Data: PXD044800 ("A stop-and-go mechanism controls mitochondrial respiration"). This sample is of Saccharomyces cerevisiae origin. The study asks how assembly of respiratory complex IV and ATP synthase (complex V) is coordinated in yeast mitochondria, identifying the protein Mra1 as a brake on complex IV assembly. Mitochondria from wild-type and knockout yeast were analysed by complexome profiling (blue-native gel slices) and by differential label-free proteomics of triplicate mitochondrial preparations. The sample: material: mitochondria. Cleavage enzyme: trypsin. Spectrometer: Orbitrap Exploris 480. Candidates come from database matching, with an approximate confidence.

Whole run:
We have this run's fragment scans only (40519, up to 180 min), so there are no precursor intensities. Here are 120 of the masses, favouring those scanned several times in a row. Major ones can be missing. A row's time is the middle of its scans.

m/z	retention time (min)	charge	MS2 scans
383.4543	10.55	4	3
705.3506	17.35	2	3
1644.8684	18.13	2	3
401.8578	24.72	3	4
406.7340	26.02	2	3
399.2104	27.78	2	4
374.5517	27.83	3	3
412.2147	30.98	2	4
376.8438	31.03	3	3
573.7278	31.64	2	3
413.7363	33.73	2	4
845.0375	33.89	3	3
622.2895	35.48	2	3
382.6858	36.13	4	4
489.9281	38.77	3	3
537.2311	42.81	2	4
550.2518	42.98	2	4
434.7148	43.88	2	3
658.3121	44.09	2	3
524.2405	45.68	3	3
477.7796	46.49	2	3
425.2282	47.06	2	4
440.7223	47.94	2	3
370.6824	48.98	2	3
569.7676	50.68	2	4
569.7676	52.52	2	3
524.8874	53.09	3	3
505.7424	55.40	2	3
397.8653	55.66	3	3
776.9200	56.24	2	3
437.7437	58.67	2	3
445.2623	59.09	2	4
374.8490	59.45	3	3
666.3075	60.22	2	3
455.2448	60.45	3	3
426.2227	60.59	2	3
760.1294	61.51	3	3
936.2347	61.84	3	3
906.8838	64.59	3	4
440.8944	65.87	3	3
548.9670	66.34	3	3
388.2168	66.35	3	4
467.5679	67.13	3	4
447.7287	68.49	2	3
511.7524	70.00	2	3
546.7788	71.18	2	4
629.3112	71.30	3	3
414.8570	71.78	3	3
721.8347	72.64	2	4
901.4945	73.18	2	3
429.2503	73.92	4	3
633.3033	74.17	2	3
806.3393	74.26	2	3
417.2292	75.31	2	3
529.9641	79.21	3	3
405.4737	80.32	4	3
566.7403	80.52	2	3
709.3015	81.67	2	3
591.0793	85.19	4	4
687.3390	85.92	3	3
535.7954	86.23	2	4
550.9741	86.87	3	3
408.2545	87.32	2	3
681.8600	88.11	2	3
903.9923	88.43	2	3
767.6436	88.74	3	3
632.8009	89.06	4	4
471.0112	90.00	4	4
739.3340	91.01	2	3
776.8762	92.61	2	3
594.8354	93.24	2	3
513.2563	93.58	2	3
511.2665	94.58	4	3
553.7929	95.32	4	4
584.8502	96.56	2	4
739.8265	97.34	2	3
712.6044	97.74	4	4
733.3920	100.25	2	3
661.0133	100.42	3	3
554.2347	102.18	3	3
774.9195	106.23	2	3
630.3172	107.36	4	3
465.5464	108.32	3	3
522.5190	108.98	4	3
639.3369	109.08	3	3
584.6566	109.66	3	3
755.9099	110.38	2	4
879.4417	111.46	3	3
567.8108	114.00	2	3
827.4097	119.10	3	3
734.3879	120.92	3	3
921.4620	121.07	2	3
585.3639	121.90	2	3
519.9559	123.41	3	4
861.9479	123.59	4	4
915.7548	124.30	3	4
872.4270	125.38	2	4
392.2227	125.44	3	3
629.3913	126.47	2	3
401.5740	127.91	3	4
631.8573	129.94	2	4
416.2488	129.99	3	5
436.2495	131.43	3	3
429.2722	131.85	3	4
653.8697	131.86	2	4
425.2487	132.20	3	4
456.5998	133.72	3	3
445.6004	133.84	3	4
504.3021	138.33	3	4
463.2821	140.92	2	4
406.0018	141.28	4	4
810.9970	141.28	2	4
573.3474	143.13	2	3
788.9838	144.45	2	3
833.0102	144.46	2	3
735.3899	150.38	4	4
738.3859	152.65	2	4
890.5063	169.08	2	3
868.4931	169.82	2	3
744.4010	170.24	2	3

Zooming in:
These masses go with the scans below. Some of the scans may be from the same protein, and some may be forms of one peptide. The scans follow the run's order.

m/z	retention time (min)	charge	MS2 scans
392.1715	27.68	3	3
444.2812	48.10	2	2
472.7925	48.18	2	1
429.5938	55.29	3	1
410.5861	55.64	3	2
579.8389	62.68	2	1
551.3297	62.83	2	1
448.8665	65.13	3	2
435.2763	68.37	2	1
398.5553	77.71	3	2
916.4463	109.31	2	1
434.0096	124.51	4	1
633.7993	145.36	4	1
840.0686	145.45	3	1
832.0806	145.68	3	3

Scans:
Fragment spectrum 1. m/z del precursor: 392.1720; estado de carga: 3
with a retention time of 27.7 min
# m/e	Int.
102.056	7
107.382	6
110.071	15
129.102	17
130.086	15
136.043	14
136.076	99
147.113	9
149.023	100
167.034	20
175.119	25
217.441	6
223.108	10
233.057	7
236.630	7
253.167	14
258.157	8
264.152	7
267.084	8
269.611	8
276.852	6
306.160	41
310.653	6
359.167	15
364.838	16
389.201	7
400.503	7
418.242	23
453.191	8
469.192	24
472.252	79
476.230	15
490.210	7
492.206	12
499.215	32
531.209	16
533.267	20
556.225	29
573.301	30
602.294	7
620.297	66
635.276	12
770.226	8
Best candidate: IRSDM(ox)SM(diox)MR (confidence 0.70) or IRSDM(ox)SMM(diox)R (confidence 0.15)
Marked peaks (best match): y1 = 175.119, y2 = 306.160, y3 = 469.192, y4 = 556.225, y8 2+ = 531.209, b4 = 472.252, b4 2+ = 236.630, y4-H2O 2+ = 269.611, y8-CH4SO 2+ = 499.215, b2-NH3 = 253.167, internal RSD = 359.167

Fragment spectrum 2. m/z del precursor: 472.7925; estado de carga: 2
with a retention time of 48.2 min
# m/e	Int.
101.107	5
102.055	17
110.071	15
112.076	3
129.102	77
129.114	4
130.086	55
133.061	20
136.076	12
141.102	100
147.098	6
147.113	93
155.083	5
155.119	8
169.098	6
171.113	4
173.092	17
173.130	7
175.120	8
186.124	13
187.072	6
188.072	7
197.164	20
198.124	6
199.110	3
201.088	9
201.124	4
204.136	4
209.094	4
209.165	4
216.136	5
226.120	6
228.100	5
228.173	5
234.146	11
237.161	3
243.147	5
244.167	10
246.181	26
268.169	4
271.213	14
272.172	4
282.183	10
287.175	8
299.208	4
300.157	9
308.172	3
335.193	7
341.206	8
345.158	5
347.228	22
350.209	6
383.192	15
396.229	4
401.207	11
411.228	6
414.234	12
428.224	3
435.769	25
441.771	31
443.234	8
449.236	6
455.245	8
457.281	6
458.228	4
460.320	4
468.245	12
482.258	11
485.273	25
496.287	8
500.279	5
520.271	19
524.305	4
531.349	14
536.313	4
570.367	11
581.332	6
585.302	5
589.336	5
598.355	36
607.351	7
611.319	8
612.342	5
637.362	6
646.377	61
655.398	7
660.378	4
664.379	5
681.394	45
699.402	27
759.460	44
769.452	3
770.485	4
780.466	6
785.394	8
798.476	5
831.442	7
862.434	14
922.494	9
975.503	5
Best candidate: K(cam)IDAITVK (confidence 0.65) or (cam)-KIDAITVK (confidence 0.25)
Marked peaks (best match): y1 = 147.113, y2 = 246.181, y3 = 347.228, y4 = 460.320, y5 = 531.349, y6 = 646.377, y7 = 759.460, b2 = 299.208, b3 = 414.234, b4 = 485.273, b5 = 598.355, b6 = 699.402, b6 2+ = 350.209, b7 = 798.476, y1-H2O = 129.102, y1-NH3 = 130.086, y2-H2O = 228.173, b2-NH3 = 282.183, b3-H2O = 396.229, b4-NH3 = 468.245, b5-NH3 = 581.332, b6-H2O = 681.394, b7-H2O = 780.466, a2 = 271.213, internal TV-CO = 173.130, internal DA = 187.072, internal TV = 201.124, internal IDA = 300.157, immonium K = 101.107

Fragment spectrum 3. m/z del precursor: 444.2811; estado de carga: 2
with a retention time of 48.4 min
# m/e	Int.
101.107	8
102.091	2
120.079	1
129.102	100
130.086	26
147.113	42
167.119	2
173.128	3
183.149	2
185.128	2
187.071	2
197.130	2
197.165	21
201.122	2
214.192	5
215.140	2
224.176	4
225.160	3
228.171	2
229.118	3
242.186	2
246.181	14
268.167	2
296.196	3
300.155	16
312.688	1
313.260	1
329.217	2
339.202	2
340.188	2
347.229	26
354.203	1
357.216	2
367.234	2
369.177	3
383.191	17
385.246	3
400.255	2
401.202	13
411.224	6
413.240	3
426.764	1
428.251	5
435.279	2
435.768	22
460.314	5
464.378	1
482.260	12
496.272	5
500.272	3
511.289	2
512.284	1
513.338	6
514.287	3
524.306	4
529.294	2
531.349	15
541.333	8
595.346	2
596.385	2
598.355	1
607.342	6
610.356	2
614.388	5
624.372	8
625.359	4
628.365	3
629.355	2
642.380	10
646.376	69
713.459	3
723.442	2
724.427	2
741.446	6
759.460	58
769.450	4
Best candidate: KIDAITVK (confidence 0.99)
Marked peaks: y1 = 147.113, y2 = 246.181, y3 = 347.229, y4 = 460.314, y5 = 531.349, y6 = 646.376, y7 = 759.460, b2 = 242.186, b3 = 357.216, b4 = 428.251, b5 = 541.333, b6 = 642.380, b7 = 741.446, y1-H2O = 129.102, y1-NH3 = 130.086, y2-H2O = 228.171, y5-H2O = 513.338, y6-H2O = 628.365, y6-NH3 = 629.355, b2-H2O = 224.176, b2-NH3 = 225.160, b3-H2O = 339.202, b3-NH3 = 340.188, b4-NH3 = 411.224, b5-NH3 = 524.306, b6-H2O = 624.372, b6-NH3 = 625.359, b6-H2O 2+ = 312.688, b7-H2O = 723.442, b7-NH3 = 724.427, a1 = 101.107, a2 = 214.192, a3 = 329.217, a4 = 400.255, a6 = 614.388, a7 = 713.459, p-H2O 2+ = 435.279, p-NH3 2+ = 435.768, internal TV-CO = 173.128, internal AI = 185.128, internal DA = 187.071, internal IT-H2O = 197.130, internal TV = 201.122, internal IT = 215.140, internal ID = 229.118, internal IDA = 300.155, internal AITV = 385.246, internal DAIT = 401.202, internal IDAI = 413.240

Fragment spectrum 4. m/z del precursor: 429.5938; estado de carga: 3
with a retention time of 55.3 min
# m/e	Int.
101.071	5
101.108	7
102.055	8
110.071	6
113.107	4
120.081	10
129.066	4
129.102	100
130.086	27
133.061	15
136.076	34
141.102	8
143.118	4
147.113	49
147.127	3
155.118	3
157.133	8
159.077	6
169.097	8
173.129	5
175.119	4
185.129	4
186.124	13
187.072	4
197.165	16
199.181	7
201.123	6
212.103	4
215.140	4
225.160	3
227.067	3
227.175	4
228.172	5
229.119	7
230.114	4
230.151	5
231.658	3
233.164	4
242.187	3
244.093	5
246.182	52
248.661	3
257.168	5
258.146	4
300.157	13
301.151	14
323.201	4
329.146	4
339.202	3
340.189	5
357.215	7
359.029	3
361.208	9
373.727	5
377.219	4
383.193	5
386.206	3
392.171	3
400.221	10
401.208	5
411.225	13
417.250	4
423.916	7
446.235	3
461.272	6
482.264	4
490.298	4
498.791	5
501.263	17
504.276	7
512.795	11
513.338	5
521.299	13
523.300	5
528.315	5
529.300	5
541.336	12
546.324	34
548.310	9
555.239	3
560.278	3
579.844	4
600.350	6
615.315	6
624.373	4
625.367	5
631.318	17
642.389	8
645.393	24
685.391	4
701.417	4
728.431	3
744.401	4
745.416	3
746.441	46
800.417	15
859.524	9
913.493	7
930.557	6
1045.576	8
Compared with scan 3, the neutral mass is about 399.21 Da heavier. Recurring here: scan 3's b2, b3, b5, b6, y1 and y2. Shifted by that mass: that scan's y3 to 746.441 (y6 here), y4 to 859.524 (y7 here), y5 to 930.557 (y8 here), y6 to 1045.576 (y9 here).
Best candidate: KIDAITVK(cam)DVK (confidence 0.70)
Marked peaks: y1 = 147.113, y2 = 246.182, y3 = 361.208, y4 = 546.324, y5 = 645.393, y5 2+ = 323.201, y6 = 746.441, y6 2+ = 373.727, y7 = 859.524, y8 = 930.557, y9 = 1045.576, y9 2+ = 523.300, y10 2+ = 579.844, b2 = 242.187, b3 = 357.215, b5 = 541.336, b6 = 642.389, b9 2+ = 521.299, y1-H2O = 129.102, y1-NH3 = 130.086, y2-H2O = 228.172, y4-H2O = 528.315, y4-NH3 = 529.300, y6-H2O = 728.431, b2-NH3 = 225.160, b3-H2O = 339.202, b3-NH3 = 340.189, b4-NH3 = 411.225, b6-H2O = 624.373, b9-NH3 2+ = 512.795, a1 = 101.108, a5 = 513.338, p-NH3 3+ = 423.916, internal AI-CO = 157.133, internal DA-CO = 159.077, internal TV-CO = 173.129, internal AI = 185.129, internal DA = 187.072, internal TV = 201.123, internal IT = 215.140, internal ID = 229.119, internal IDA = 300.157, internal K(cam)D = 301.151, internal VK(cam)D = 400.221

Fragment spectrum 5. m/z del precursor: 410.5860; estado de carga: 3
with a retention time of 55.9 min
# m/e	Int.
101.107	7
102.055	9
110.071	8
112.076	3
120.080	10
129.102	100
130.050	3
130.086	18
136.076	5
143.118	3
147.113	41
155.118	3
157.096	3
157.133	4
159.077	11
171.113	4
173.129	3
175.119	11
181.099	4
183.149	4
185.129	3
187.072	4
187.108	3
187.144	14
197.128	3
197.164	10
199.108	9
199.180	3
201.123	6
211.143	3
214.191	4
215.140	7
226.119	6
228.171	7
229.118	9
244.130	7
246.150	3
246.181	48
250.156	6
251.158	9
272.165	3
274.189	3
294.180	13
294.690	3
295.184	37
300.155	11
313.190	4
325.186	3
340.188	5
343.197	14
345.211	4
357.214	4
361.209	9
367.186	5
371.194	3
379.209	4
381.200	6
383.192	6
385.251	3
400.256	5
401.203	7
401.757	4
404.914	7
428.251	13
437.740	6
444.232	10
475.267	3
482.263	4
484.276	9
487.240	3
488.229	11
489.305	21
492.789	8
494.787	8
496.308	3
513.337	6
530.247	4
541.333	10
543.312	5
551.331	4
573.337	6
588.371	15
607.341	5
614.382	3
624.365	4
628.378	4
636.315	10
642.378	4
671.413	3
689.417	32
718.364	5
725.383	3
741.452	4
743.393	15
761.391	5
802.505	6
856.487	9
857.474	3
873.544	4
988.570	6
Compared with scan 3, the neutral mass is about 342.19 Da heavier. Shared peaks include scan 3's b3, b4, b5, b6, b7, y1 and y2. Moved by the same mass: that scan's y3 to 689.417 (y6 here), y4 to 802.505 (y7 here), y5 to 873.544 (y8 here), y6 to 988.570 (y9 here).
Best candidate: KIDAITVKDVK (confidence 0.99)
Marked peaks: y1 = 147.113, y2 = 246.181, y3 = 361.209, y4 = 489.305, y5 = 588.371, y5 2+ = 294.690, y6 = 689.417, y6 2+ = 345.211, y7 = 802.505, y7 2+ = 401.757, y8 = 873.544, y9 = 988.570, y9 2+ = 494.787, y10 2+ = 551.331, b3 = 357.214, b4 = 428.251, b5 = 541.333, b6 = 642.378, b7 = 741.452, b9 2+ = 492.789, y1-H2O = 129.102, y1-NH3 = 130.086, y2-H2O = 228.171, y3-H2O = 343.197, y6-H2O = 671.413, b3-NH3 = 340.188, b6-H2O = 624.365, b9-NH3 2+ = 484.276, a1 = 101.107, a2 = 214.191, a4 = 400.256, a5 = 513.337, p-NH3 3+ = 404.914, internal IDA = 300.155, internal DAIT = 401.203

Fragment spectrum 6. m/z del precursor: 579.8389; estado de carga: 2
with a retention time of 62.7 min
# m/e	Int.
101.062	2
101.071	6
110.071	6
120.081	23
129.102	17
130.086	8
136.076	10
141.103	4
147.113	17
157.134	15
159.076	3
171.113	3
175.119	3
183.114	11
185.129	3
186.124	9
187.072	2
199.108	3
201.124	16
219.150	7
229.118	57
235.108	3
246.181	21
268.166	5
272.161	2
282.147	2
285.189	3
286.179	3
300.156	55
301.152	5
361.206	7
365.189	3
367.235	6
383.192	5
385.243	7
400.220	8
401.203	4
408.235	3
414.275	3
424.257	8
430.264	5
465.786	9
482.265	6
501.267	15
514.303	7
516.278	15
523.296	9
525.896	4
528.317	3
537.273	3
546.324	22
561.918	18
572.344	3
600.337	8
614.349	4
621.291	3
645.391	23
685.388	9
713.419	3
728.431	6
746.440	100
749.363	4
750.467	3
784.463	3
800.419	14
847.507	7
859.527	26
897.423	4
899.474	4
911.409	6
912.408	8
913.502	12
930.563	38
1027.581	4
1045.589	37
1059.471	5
Relative to scan 5, this peptide measures about 71.07 Da lighter. The peaks in common include that scan's y1, y2 and y3.
Best candidate: IDAITVK(cam)DVK (confidence 0.65) or IDAITVKD(cam)VK (confidence 0.10)
Marked peaks (best match): y1 = 147.113, y2 = 246.181, y3 = 361.206, y4 = 546.324, y5 = 645.391, y6 = 746.440, y7 = 859.527, y7 2+ = 430.264, y8 = 930.563, y8 2+ = 465.786, y9 = 1045.589, y9 2+ = 523.296, b2 = 229.118, b3 = 300.156, b8 = 913.502, y1-H2O = 129.102, y1-NH3 = 130.086, y4-H2O = 528.317, y6-H2O = 728.431, y9-H2O = 1027.581, b3-H2O = 282.147, a2 = 201.124, a3 = 272.161, internal AI-CO = 157.134, internal DA-CO = 159.076, internal AI = 185.129, internal DA = 187.072, internal K(cam)D = 301.152, internal AITV = 385.243, internal VK(cam)D = 400.220, internal DAIT = 401.203, internal TVK(cam)D = 501.267

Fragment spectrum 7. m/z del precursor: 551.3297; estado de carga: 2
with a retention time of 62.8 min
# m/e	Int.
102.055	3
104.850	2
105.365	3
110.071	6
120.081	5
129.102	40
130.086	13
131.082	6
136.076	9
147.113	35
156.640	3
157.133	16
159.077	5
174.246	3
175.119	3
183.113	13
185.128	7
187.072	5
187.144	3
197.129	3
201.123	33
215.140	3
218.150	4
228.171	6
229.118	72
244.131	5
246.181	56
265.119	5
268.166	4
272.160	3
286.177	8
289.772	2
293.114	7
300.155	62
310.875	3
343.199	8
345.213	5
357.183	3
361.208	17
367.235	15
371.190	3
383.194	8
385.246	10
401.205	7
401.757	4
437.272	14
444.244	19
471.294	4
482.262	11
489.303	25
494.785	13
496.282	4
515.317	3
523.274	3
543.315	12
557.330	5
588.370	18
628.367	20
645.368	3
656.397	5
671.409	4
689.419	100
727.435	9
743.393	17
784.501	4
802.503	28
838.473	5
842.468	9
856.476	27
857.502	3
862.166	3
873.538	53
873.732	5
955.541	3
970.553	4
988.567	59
Compared with scan 5, the neutral mass is about 128.09 Da lighter. Shared peaks include that scan's y5, y6, y6 2+, y7, y7 2+, y8, y9 and y9 2+. Moved by the same mass: scan 5's b3 to 229.118 (b2 here), b4 to 300.155 (b3 here).
Best candidate: IDAITVKDVK (confidence 0.99)
Marked peaks: y1 = 147.113, y2 = 246.181, y3 = 361.208, y4 = 489.303, y5 = 588.370, y6 = 689.419, y6 2+ = 345.213, y7 = 802.503, y7 2+ = 401.757, y8 = 873.538, y8 2+ = 437.272, y9 = 988.567, y9 2+ = 494.785, b2 = 229.118, b3 = 300.155, b8 = 856.476, b9 = 955.541, y1-H2O = 129.102, y1-NH3 = 130.086, y2-H2O = 228.171, y3-H2O = 343.199, y4-H2O = 471.294, y5-NH3 2+ = 286.177, y6-H2O = 671.409, y9-H2O = 970.553, b5-H2O = 496.282, b8-H2O = 838.473, a2 = 201.123, a3 = 272.160, internal AI-CO = 157.133, internal DA-CO = 159.077, internal AI = 185.128, internal DA = 187.072, internal IT-CO = 187.144, internal IT-H2O = 197.129, internal IT = 215.140, internal KD = 244.131, internal AITV = 385.246, internal DAIT = 401.205, internal TVKD = 444.244

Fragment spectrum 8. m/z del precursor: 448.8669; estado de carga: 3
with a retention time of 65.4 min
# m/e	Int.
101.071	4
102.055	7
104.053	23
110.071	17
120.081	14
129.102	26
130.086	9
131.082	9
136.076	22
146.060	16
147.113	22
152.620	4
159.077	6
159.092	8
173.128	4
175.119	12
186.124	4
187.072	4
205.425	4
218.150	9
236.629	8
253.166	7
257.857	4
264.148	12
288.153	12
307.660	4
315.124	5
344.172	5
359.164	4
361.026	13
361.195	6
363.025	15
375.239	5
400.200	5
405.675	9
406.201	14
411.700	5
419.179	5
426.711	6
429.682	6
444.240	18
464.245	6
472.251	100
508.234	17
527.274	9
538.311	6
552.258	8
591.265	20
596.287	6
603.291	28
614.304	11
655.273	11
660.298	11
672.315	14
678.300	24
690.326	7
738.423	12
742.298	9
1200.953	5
Best candidate: IRSDMSM(ox)M(ox)RW (confidence 0.99)
Marked peaks: y2 = 361.195, y3 = 508.234, y4 = 655.273, y5 = 742.298, b4 = 472.251, b4 2+ = 236.629, b5 = 603.291, b6 = 690.326, b7 2+ = 419.179, y2-NH3 = 344.172, y5-CH4SO = 678.300, b2-NH3 = 253.166, b6-H2O = 672.315, internal RSD = 359.164, immonium M = 104.053, immonium W = 159.092

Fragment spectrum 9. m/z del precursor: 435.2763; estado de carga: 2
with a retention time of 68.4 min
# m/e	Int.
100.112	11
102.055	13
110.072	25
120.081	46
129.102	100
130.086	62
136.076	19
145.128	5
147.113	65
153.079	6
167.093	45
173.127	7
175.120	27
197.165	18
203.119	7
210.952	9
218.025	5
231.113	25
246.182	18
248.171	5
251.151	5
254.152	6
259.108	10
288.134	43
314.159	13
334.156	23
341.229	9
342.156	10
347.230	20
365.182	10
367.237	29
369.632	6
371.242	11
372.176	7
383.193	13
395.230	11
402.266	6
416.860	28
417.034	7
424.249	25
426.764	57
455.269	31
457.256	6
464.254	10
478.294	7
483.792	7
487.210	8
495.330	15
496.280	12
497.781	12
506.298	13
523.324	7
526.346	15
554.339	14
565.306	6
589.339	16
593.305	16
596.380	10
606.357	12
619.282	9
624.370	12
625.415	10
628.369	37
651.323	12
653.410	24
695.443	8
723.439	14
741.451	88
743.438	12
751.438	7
Relative to scan 3, the neutral mass is about 18.01 Da lighter. Shared peaks include that scan's y1, y2 and y3. Moved by the same mass: that scan's b5 to 523.324, b6 to 624.370, b7 to 723.439, y6 to 628.369, y7 to 741.451.
Best candidate: KID(-h2o)AITVK (confidence 0.85)
Marked peaks: y1 = 147.113, y2 = 246.182, y3 = 347.230, y6 = 628.369, y7 = 741.451, b5 = 523.324, b6 = 624.370, b7 = 723.439, y1-H2O = 129.102, y1-NH3 = 130.086, b5-NH3 = 506.298, b6-H2O = 606.357, a5 = 495.330, a6 = 596.380, a7 = 695.443, p-NH3 2+ = 426.764, internal D(-h2o)AIT = 383.193, internal ID(-h2o)AI = 395.230

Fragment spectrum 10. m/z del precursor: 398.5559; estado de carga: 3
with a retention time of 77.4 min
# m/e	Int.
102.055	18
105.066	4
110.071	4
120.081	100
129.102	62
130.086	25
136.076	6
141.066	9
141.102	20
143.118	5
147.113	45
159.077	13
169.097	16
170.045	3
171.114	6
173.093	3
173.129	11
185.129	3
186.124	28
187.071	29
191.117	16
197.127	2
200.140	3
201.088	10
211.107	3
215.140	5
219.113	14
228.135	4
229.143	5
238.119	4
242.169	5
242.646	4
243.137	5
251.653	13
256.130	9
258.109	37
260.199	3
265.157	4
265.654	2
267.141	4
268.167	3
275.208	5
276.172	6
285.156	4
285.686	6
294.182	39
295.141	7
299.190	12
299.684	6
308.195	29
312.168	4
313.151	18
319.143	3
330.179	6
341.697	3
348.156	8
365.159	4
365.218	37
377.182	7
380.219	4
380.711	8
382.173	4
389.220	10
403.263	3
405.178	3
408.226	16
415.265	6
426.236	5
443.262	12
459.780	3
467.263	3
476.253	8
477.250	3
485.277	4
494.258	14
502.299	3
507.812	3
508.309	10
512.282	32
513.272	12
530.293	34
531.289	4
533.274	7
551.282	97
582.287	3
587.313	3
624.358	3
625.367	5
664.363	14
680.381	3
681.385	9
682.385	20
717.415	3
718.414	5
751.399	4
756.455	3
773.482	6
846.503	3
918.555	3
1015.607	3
Best candidate: (cam)-GSKLSLGEAFK (confidence 0.50) or GSK(cam)LSLGEAFK (confidence 0.25)
Marked peaks (best match): y1 = 147.113, y2 = 294.182, y3 = 365.218, y4 = 494.258, y5 = 551.282, y6 = 664.363, y7 = 751.399, b3 = 330.179, b4 = 443.262, b5 = 530.293, b5 2+ = 265.654, y1-H2O = 129.102, y1-NH3 = 130.086, y2-H2O = 276.172, y4-H2O = 476.253, y5-H2O = 533.274, y5-H2O 2+ = 267.141, b3-H2O = 312.168, b3-NH3 = 313.151, b4-NH3 = 426.236, b5-H2O = 512.282, b5-NH3 = 513.272, b6-H2O = 625.367, b7-H2O = 682.385, b7-H2O 2+ = 341.697, a4 = 415.265, a5 = 502.299, internal LG-CO = 143.118, internal GE-CO = 159.077, internal LG = 171.114, internal EA-CO = 173.093, internal GE = 187.071, internal AF-CO = 191.117, internal EA = 201.088, internal AF = 219.113, internal GEA = 258.109, internal EAF = 348.156, internal GEAF = 405.178, immonium E = 102.055, immonium F = 120.081

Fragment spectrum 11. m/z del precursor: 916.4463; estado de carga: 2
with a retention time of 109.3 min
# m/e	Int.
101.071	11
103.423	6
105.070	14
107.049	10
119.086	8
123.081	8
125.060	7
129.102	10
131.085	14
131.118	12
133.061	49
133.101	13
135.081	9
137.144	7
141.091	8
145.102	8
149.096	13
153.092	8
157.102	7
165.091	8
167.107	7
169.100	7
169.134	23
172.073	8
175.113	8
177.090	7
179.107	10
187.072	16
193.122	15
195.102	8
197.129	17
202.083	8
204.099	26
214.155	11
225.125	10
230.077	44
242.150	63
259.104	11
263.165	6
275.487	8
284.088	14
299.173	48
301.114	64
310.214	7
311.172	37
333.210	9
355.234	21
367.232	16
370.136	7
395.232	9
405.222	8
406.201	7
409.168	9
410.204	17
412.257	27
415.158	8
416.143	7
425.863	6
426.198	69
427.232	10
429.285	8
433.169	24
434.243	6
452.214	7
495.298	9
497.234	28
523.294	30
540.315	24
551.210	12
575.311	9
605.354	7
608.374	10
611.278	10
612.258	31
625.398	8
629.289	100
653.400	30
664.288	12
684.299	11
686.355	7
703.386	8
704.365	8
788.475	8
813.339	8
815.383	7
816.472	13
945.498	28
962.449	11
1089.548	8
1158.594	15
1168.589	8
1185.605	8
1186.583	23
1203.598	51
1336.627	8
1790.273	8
Best candidate: LQLGQLYESGNPVNDAN (confidence 0.99)
Marked peaks: y1 = 133.061, y2 = 204.099, y4 = 433.169, y6 = 629.289, b2 = 242.150, b3 = 355.234, b4 = 412.257, b5 = 540.315, b6 = 653.400, b7 = 816.472, b8 = 945.498, b10 = 1089.548, b11 = 1203.598, y2-NH3 = 187.072, y3-H2O = 301.114, y4-H2O = 415.158, y4-NH3 = 416.143, y6-H2O = 611.278, y6-NH3 = 612.258, b2-NH3 = 225.125, b4-NH3 = 395.232, b5-NH3 = 523.294, b11-NH3 = 1186.583, a2 = 214.155, internal PV-CO = 169.134, internal GN = 172.073, internal PV = 197.129, internal ND-CO = 202.083, internal ND = 230.077, internal SGN = 259.104, internal QLG = 299.173, internal NPV = 311.172, internal LYE = 406.201, internal PVND = 426.198, internal QLGQ = 427.232, internal PVNDA = 497.234, immonium Q = 101.071

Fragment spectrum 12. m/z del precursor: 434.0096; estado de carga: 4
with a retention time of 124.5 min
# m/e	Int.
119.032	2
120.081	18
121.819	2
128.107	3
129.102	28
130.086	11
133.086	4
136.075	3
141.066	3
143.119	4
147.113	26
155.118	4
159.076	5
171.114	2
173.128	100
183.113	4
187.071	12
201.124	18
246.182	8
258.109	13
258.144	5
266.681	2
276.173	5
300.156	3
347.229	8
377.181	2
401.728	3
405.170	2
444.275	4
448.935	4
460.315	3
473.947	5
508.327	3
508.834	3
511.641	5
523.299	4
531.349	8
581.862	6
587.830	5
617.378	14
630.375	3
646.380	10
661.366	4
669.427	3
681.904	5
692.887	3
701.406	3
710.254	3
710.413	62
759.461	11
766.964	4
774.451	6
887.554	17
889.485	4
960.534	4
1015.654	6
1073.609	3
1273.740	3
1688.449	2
Compared with scan 3, this peptide measures about 845.46 Da heavier. Recurring here: scan 3's y1, y2, y3, y4, y5, y6 and y7.
Best candidate: LSLGEAFKKIDAITVK (confidence 0.99)
Marked peaks: y1 = 147.113, y2 = 246.182, y3 = 347.229, y4 = 460.315, y5 = 531.349, y6 = 646.380, y7 = 759.461, y8 = 887.554, y8 2+ = 444.275, y9 = 1015.654, y9 2+ = 508.327, y10 2+ = 581.862, y11 2+ = 617.378, y12 2+ = 681.904, y13 2+ = 710.413, y13 3+ = 473.947, y14 2+ = 766.964, y14 3+ = 511.641, b2 = 201.124, y1-H2O = 129.102, y1-NH3 = 130.086, y13-H2O 2+ = 701.406, b2-H2O = 183.113, a2 = 173.128, internal LG-CO = 143.119, internal GE-CO = 159.076, internal LG = 171.114, internal GE = 187.071, internal GEA = 258.109, internal SLG = 258.144, internal FK = 276.173, internal LGE = 300.156, immonium F = 120.081, y9 2+ 13C = 508.834

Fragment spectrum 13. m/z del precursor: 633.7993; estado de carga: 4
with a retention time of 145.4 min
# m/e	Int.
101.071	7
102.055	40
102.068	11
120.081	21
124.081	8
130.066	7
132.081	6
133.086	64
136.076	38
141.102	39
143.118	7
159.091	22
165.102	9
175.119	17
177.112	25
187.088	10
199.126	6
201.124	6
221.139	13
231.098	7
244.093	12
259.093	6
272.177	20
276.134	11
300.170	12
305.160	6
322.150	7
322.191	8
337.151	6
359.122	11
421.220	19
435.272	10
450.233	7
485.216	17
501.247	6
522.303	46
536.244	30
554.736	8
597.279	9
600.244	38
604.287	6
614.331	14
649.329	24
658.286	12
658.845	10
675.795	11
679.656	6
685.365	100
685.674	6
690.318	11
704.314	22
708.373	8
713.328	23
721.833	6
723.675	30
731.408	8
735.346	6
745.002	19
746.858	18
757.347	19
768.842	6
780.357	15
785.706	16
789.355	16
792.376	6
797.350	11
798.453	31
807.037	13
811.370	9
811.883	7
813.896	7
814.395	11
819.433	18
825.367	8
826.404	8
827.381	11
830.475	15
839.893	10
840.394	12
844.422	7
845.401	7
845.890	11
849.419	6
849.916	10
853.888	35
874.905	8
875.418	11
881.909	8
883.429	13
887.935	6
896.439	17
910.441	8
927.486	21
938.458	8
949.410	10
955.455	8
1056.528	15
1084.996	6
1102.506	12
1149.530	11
Best candidate: LWDQDIAIAGTGQIEGLLDYM(ox)R with a calcium ion in place of two protons (+37.947 Da); the site is not settled (confidence 0.90)
Marked peaks: y1 = 175.119, y2 = 322.150, y3 = 485.216, y4 = 600.244, y5 = 713.328, y6 = 826.404, y7 = 883.429, y14 2+ = 789.355, y15 2+ = 845.890, b2 = 300.170, b5 = 658.286, y3-CH4SO = 421.220, y4-CH4SO = 536.244, y5-CH4SO = 649.329, y7-CH4SO = 819.433, y14-CH4SO 2+ = 757.347, y14-H2O 2+ = 780.357, y15-CH4SO 2+ = 813.896, b7-NH3 = 825.367, b8-NH3 = 938.458, a2 = 272.177, immonium Q = 101.071, immonium Y = 136.076, immonium W = 159.091, y15-CH4SO 2+ 13C = 814.395

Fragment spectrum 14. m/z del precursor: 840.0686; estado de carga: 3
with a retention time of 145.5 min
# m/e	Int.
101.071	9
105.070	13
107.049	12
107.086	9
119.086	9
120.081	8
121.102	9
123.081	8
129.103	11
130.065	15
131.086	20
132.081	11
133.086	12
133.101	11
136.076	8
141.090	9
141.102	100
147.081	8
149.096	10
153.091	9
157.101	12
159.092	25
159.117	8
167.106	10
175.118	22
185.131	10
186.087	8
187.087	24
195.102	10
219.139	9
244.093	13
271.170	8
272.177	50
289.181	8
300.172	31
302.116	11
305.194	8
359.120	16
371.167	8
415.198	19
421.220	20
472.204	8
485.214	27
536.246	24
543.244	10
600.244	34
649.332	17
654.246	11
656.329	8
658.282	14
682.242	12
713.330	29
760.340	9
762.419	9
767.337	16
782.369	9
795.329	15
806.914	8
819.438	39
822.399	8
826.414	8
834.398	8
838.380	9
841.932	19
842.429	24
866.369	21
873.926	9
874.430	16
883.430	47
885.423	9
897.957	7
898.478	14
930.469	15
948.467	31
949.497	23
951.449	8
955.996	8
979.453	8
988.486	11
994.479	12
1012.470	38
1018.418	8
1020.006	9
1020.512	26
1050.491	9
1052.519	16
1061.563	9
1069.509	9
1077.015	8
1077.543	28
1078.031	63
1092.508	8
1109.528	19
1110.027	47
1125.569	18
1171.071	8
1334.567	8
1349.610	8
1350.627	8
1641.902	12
Compared with scan 13, this peptide measures about 13.98 Da lighter. Shared peaks include scan 13's b2, y1, y3, y4, y5, y6 and y7.
Best candidate: LWDQDIAIAGTGQIEGLLDYM(ox)R, carrying an aluminium ion in place of three protons (+23.958 Da) at an undetermined site (confidence 0.90)
Marked peaks: y1 = 175.118, y3 = 485.214, y4 = 600.244, y5 = 713.330, y6 = 826.414, y7 = 883.430, y8 = 1012.470, y9 = 1125.569, y18 2+ = 988.486, y19 2+ = 1052.519, y20 2+ = 1110.027, b2 = 300.172, b3 = 415.198, b5 = 682.242, b6 = 795.329, b7 = 866.369, b8 = 979.453, b9 = 1050.491, y3-CH4SO = 421.220, y4-CH4SO = 536.246, y5-CH4SO = 649.332, y6-CH4SO = 762.419, y7-CH4SO = 819.438, y8-H2O = 994.479, y9-CH4SO = 1061.563, y19-CH4SO 2+ = 1020.512, a2 = 272.177, a5 = 654.246, a6 = 767.337, a8 = 951.449, p-NH3 3+ = 834.398, immonium Q = 101.071, immonium Y = 136.076, immonium W = 159.092

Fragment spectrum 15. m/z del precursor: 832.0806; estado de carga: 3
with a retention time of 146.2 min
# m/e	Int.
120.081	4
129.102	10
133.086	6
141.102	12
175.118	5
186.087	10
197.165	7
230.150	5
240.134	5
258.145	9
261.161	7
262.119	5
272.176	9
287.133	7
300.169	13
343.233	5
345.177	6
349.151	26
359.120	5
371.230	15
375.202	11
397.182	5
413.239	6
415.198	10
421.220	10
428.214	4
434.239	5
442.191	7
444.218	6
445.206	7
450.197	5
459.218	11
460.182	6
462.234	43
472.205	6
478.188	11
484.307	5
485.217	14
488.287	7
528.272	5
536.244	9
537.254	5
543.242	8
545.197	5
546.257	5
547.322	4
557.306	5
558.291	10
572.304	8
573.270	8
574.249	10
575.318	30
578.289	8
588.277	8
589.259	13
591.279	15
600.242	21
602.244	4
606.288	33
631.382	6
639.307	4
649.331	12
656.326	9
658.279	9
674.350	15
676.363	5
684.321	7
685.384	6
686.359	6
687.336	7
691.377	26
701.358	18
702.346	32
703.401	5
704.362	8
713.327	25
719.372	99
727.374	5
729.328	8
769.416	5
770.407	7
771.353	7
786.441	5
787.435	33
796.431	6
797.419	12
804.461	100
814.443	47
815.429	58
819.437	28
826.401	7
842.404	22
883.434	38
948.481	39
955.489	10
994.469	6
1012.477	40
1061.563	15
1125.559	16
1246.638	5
Compared with scan 14, the neutral mass is about 23.96 Da lighter. Shared peaks include scan 14's y1, y3, y4, y5, y6, y7, y8 and y9. Shifted by that mass: scan 14's b5 to 658.279, b6 to 771.353, b7 to 842.404, b8 to 955.489.
Best candidate: LWDQDIAIAGTGQIEGLLDYM(ox)R (confidence 0.99)
Marked peaks: y1 = 175.118, y3 = 485.217, y4 = 600.242, y5 = 713.327, y6 = 826.401, y7 = 883.434, y8 = 1012.477, y9 = 1125.559, b2 = 300.169, b3 = 415.198, b5 = 658.279, b6 = 771.353, b7 = 842.404, b8 = 955.489, y3-CH4SO = 421.220, y4-CH4SO = 536.244, y5-CH4SO = 649.331, y7-CH4SO = 819.437, y8-CH4SO = 948.481, y8-H2O = 994.469, y9-CH4SO = 1061.563, y11-CH4SO = 1246.638, b3-H2O = 397.182, a2 = 272.176

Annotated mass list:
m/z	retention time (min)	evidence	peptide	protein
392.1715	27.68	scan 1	IRSDM(ox)SM(diox)MR (site uncertain)	COR1
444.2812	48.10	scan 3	KIDAITVK	COR1
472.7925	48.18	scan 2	K(cam)IDAITVK (site uncertain)	COR1
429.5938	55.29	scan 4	KIDAITVK(cam)DVK (uncertain)	COR1, if the peptide is right
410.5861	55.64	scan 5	KIDAITVKDVK	COR1
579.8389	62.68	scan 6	IDAITVK(cam)DVK (uncertain)	COR1, if the peptide is right
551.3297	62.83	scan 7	IDAITVKDVK	COR1
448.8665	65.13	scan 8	IRSDMSM(ox)M(ox)RW	COR1
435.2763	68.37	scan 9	KID(-h2o)AITVK	COR1
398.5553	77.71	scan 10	(cam)-GSKLSLGEAFK (only a guess)	COR1, if the peptide is right
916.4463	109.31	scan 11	LQLGQLYESGNPVNDAN	COR1
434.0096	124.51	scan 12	LSLGEAFKKIDAITVK	COR1
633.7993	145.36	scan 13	LWDQDIAIAGTGQIEGLLDYM(ox)R plus a calcium ion in place of two protons (+37.947 Da), site not determined	COR1
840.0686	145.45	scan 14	LWDQDIAIAGTGQIEGLLDYM(ox)R and an aluminium ion in place of three protons (+23.958 Da), position not fixed by the fragments	COR1
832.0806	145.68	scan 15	LWDQDIAIAGTGQIEGLLDYM(ox)R	COR1

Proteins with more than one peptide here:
- Scans 1, 2, 3, 5, 7, 8, 9, 11, 12, 13, 14 and 15: 8 peptides of Cytochrome b-c1 complex subunit 1, mitochondrial (COR1, P07256). These scans cover residues 372-388, 401-419 and 426-457 of its 457 residues. Scans 4, 6 and 10 may belong here too.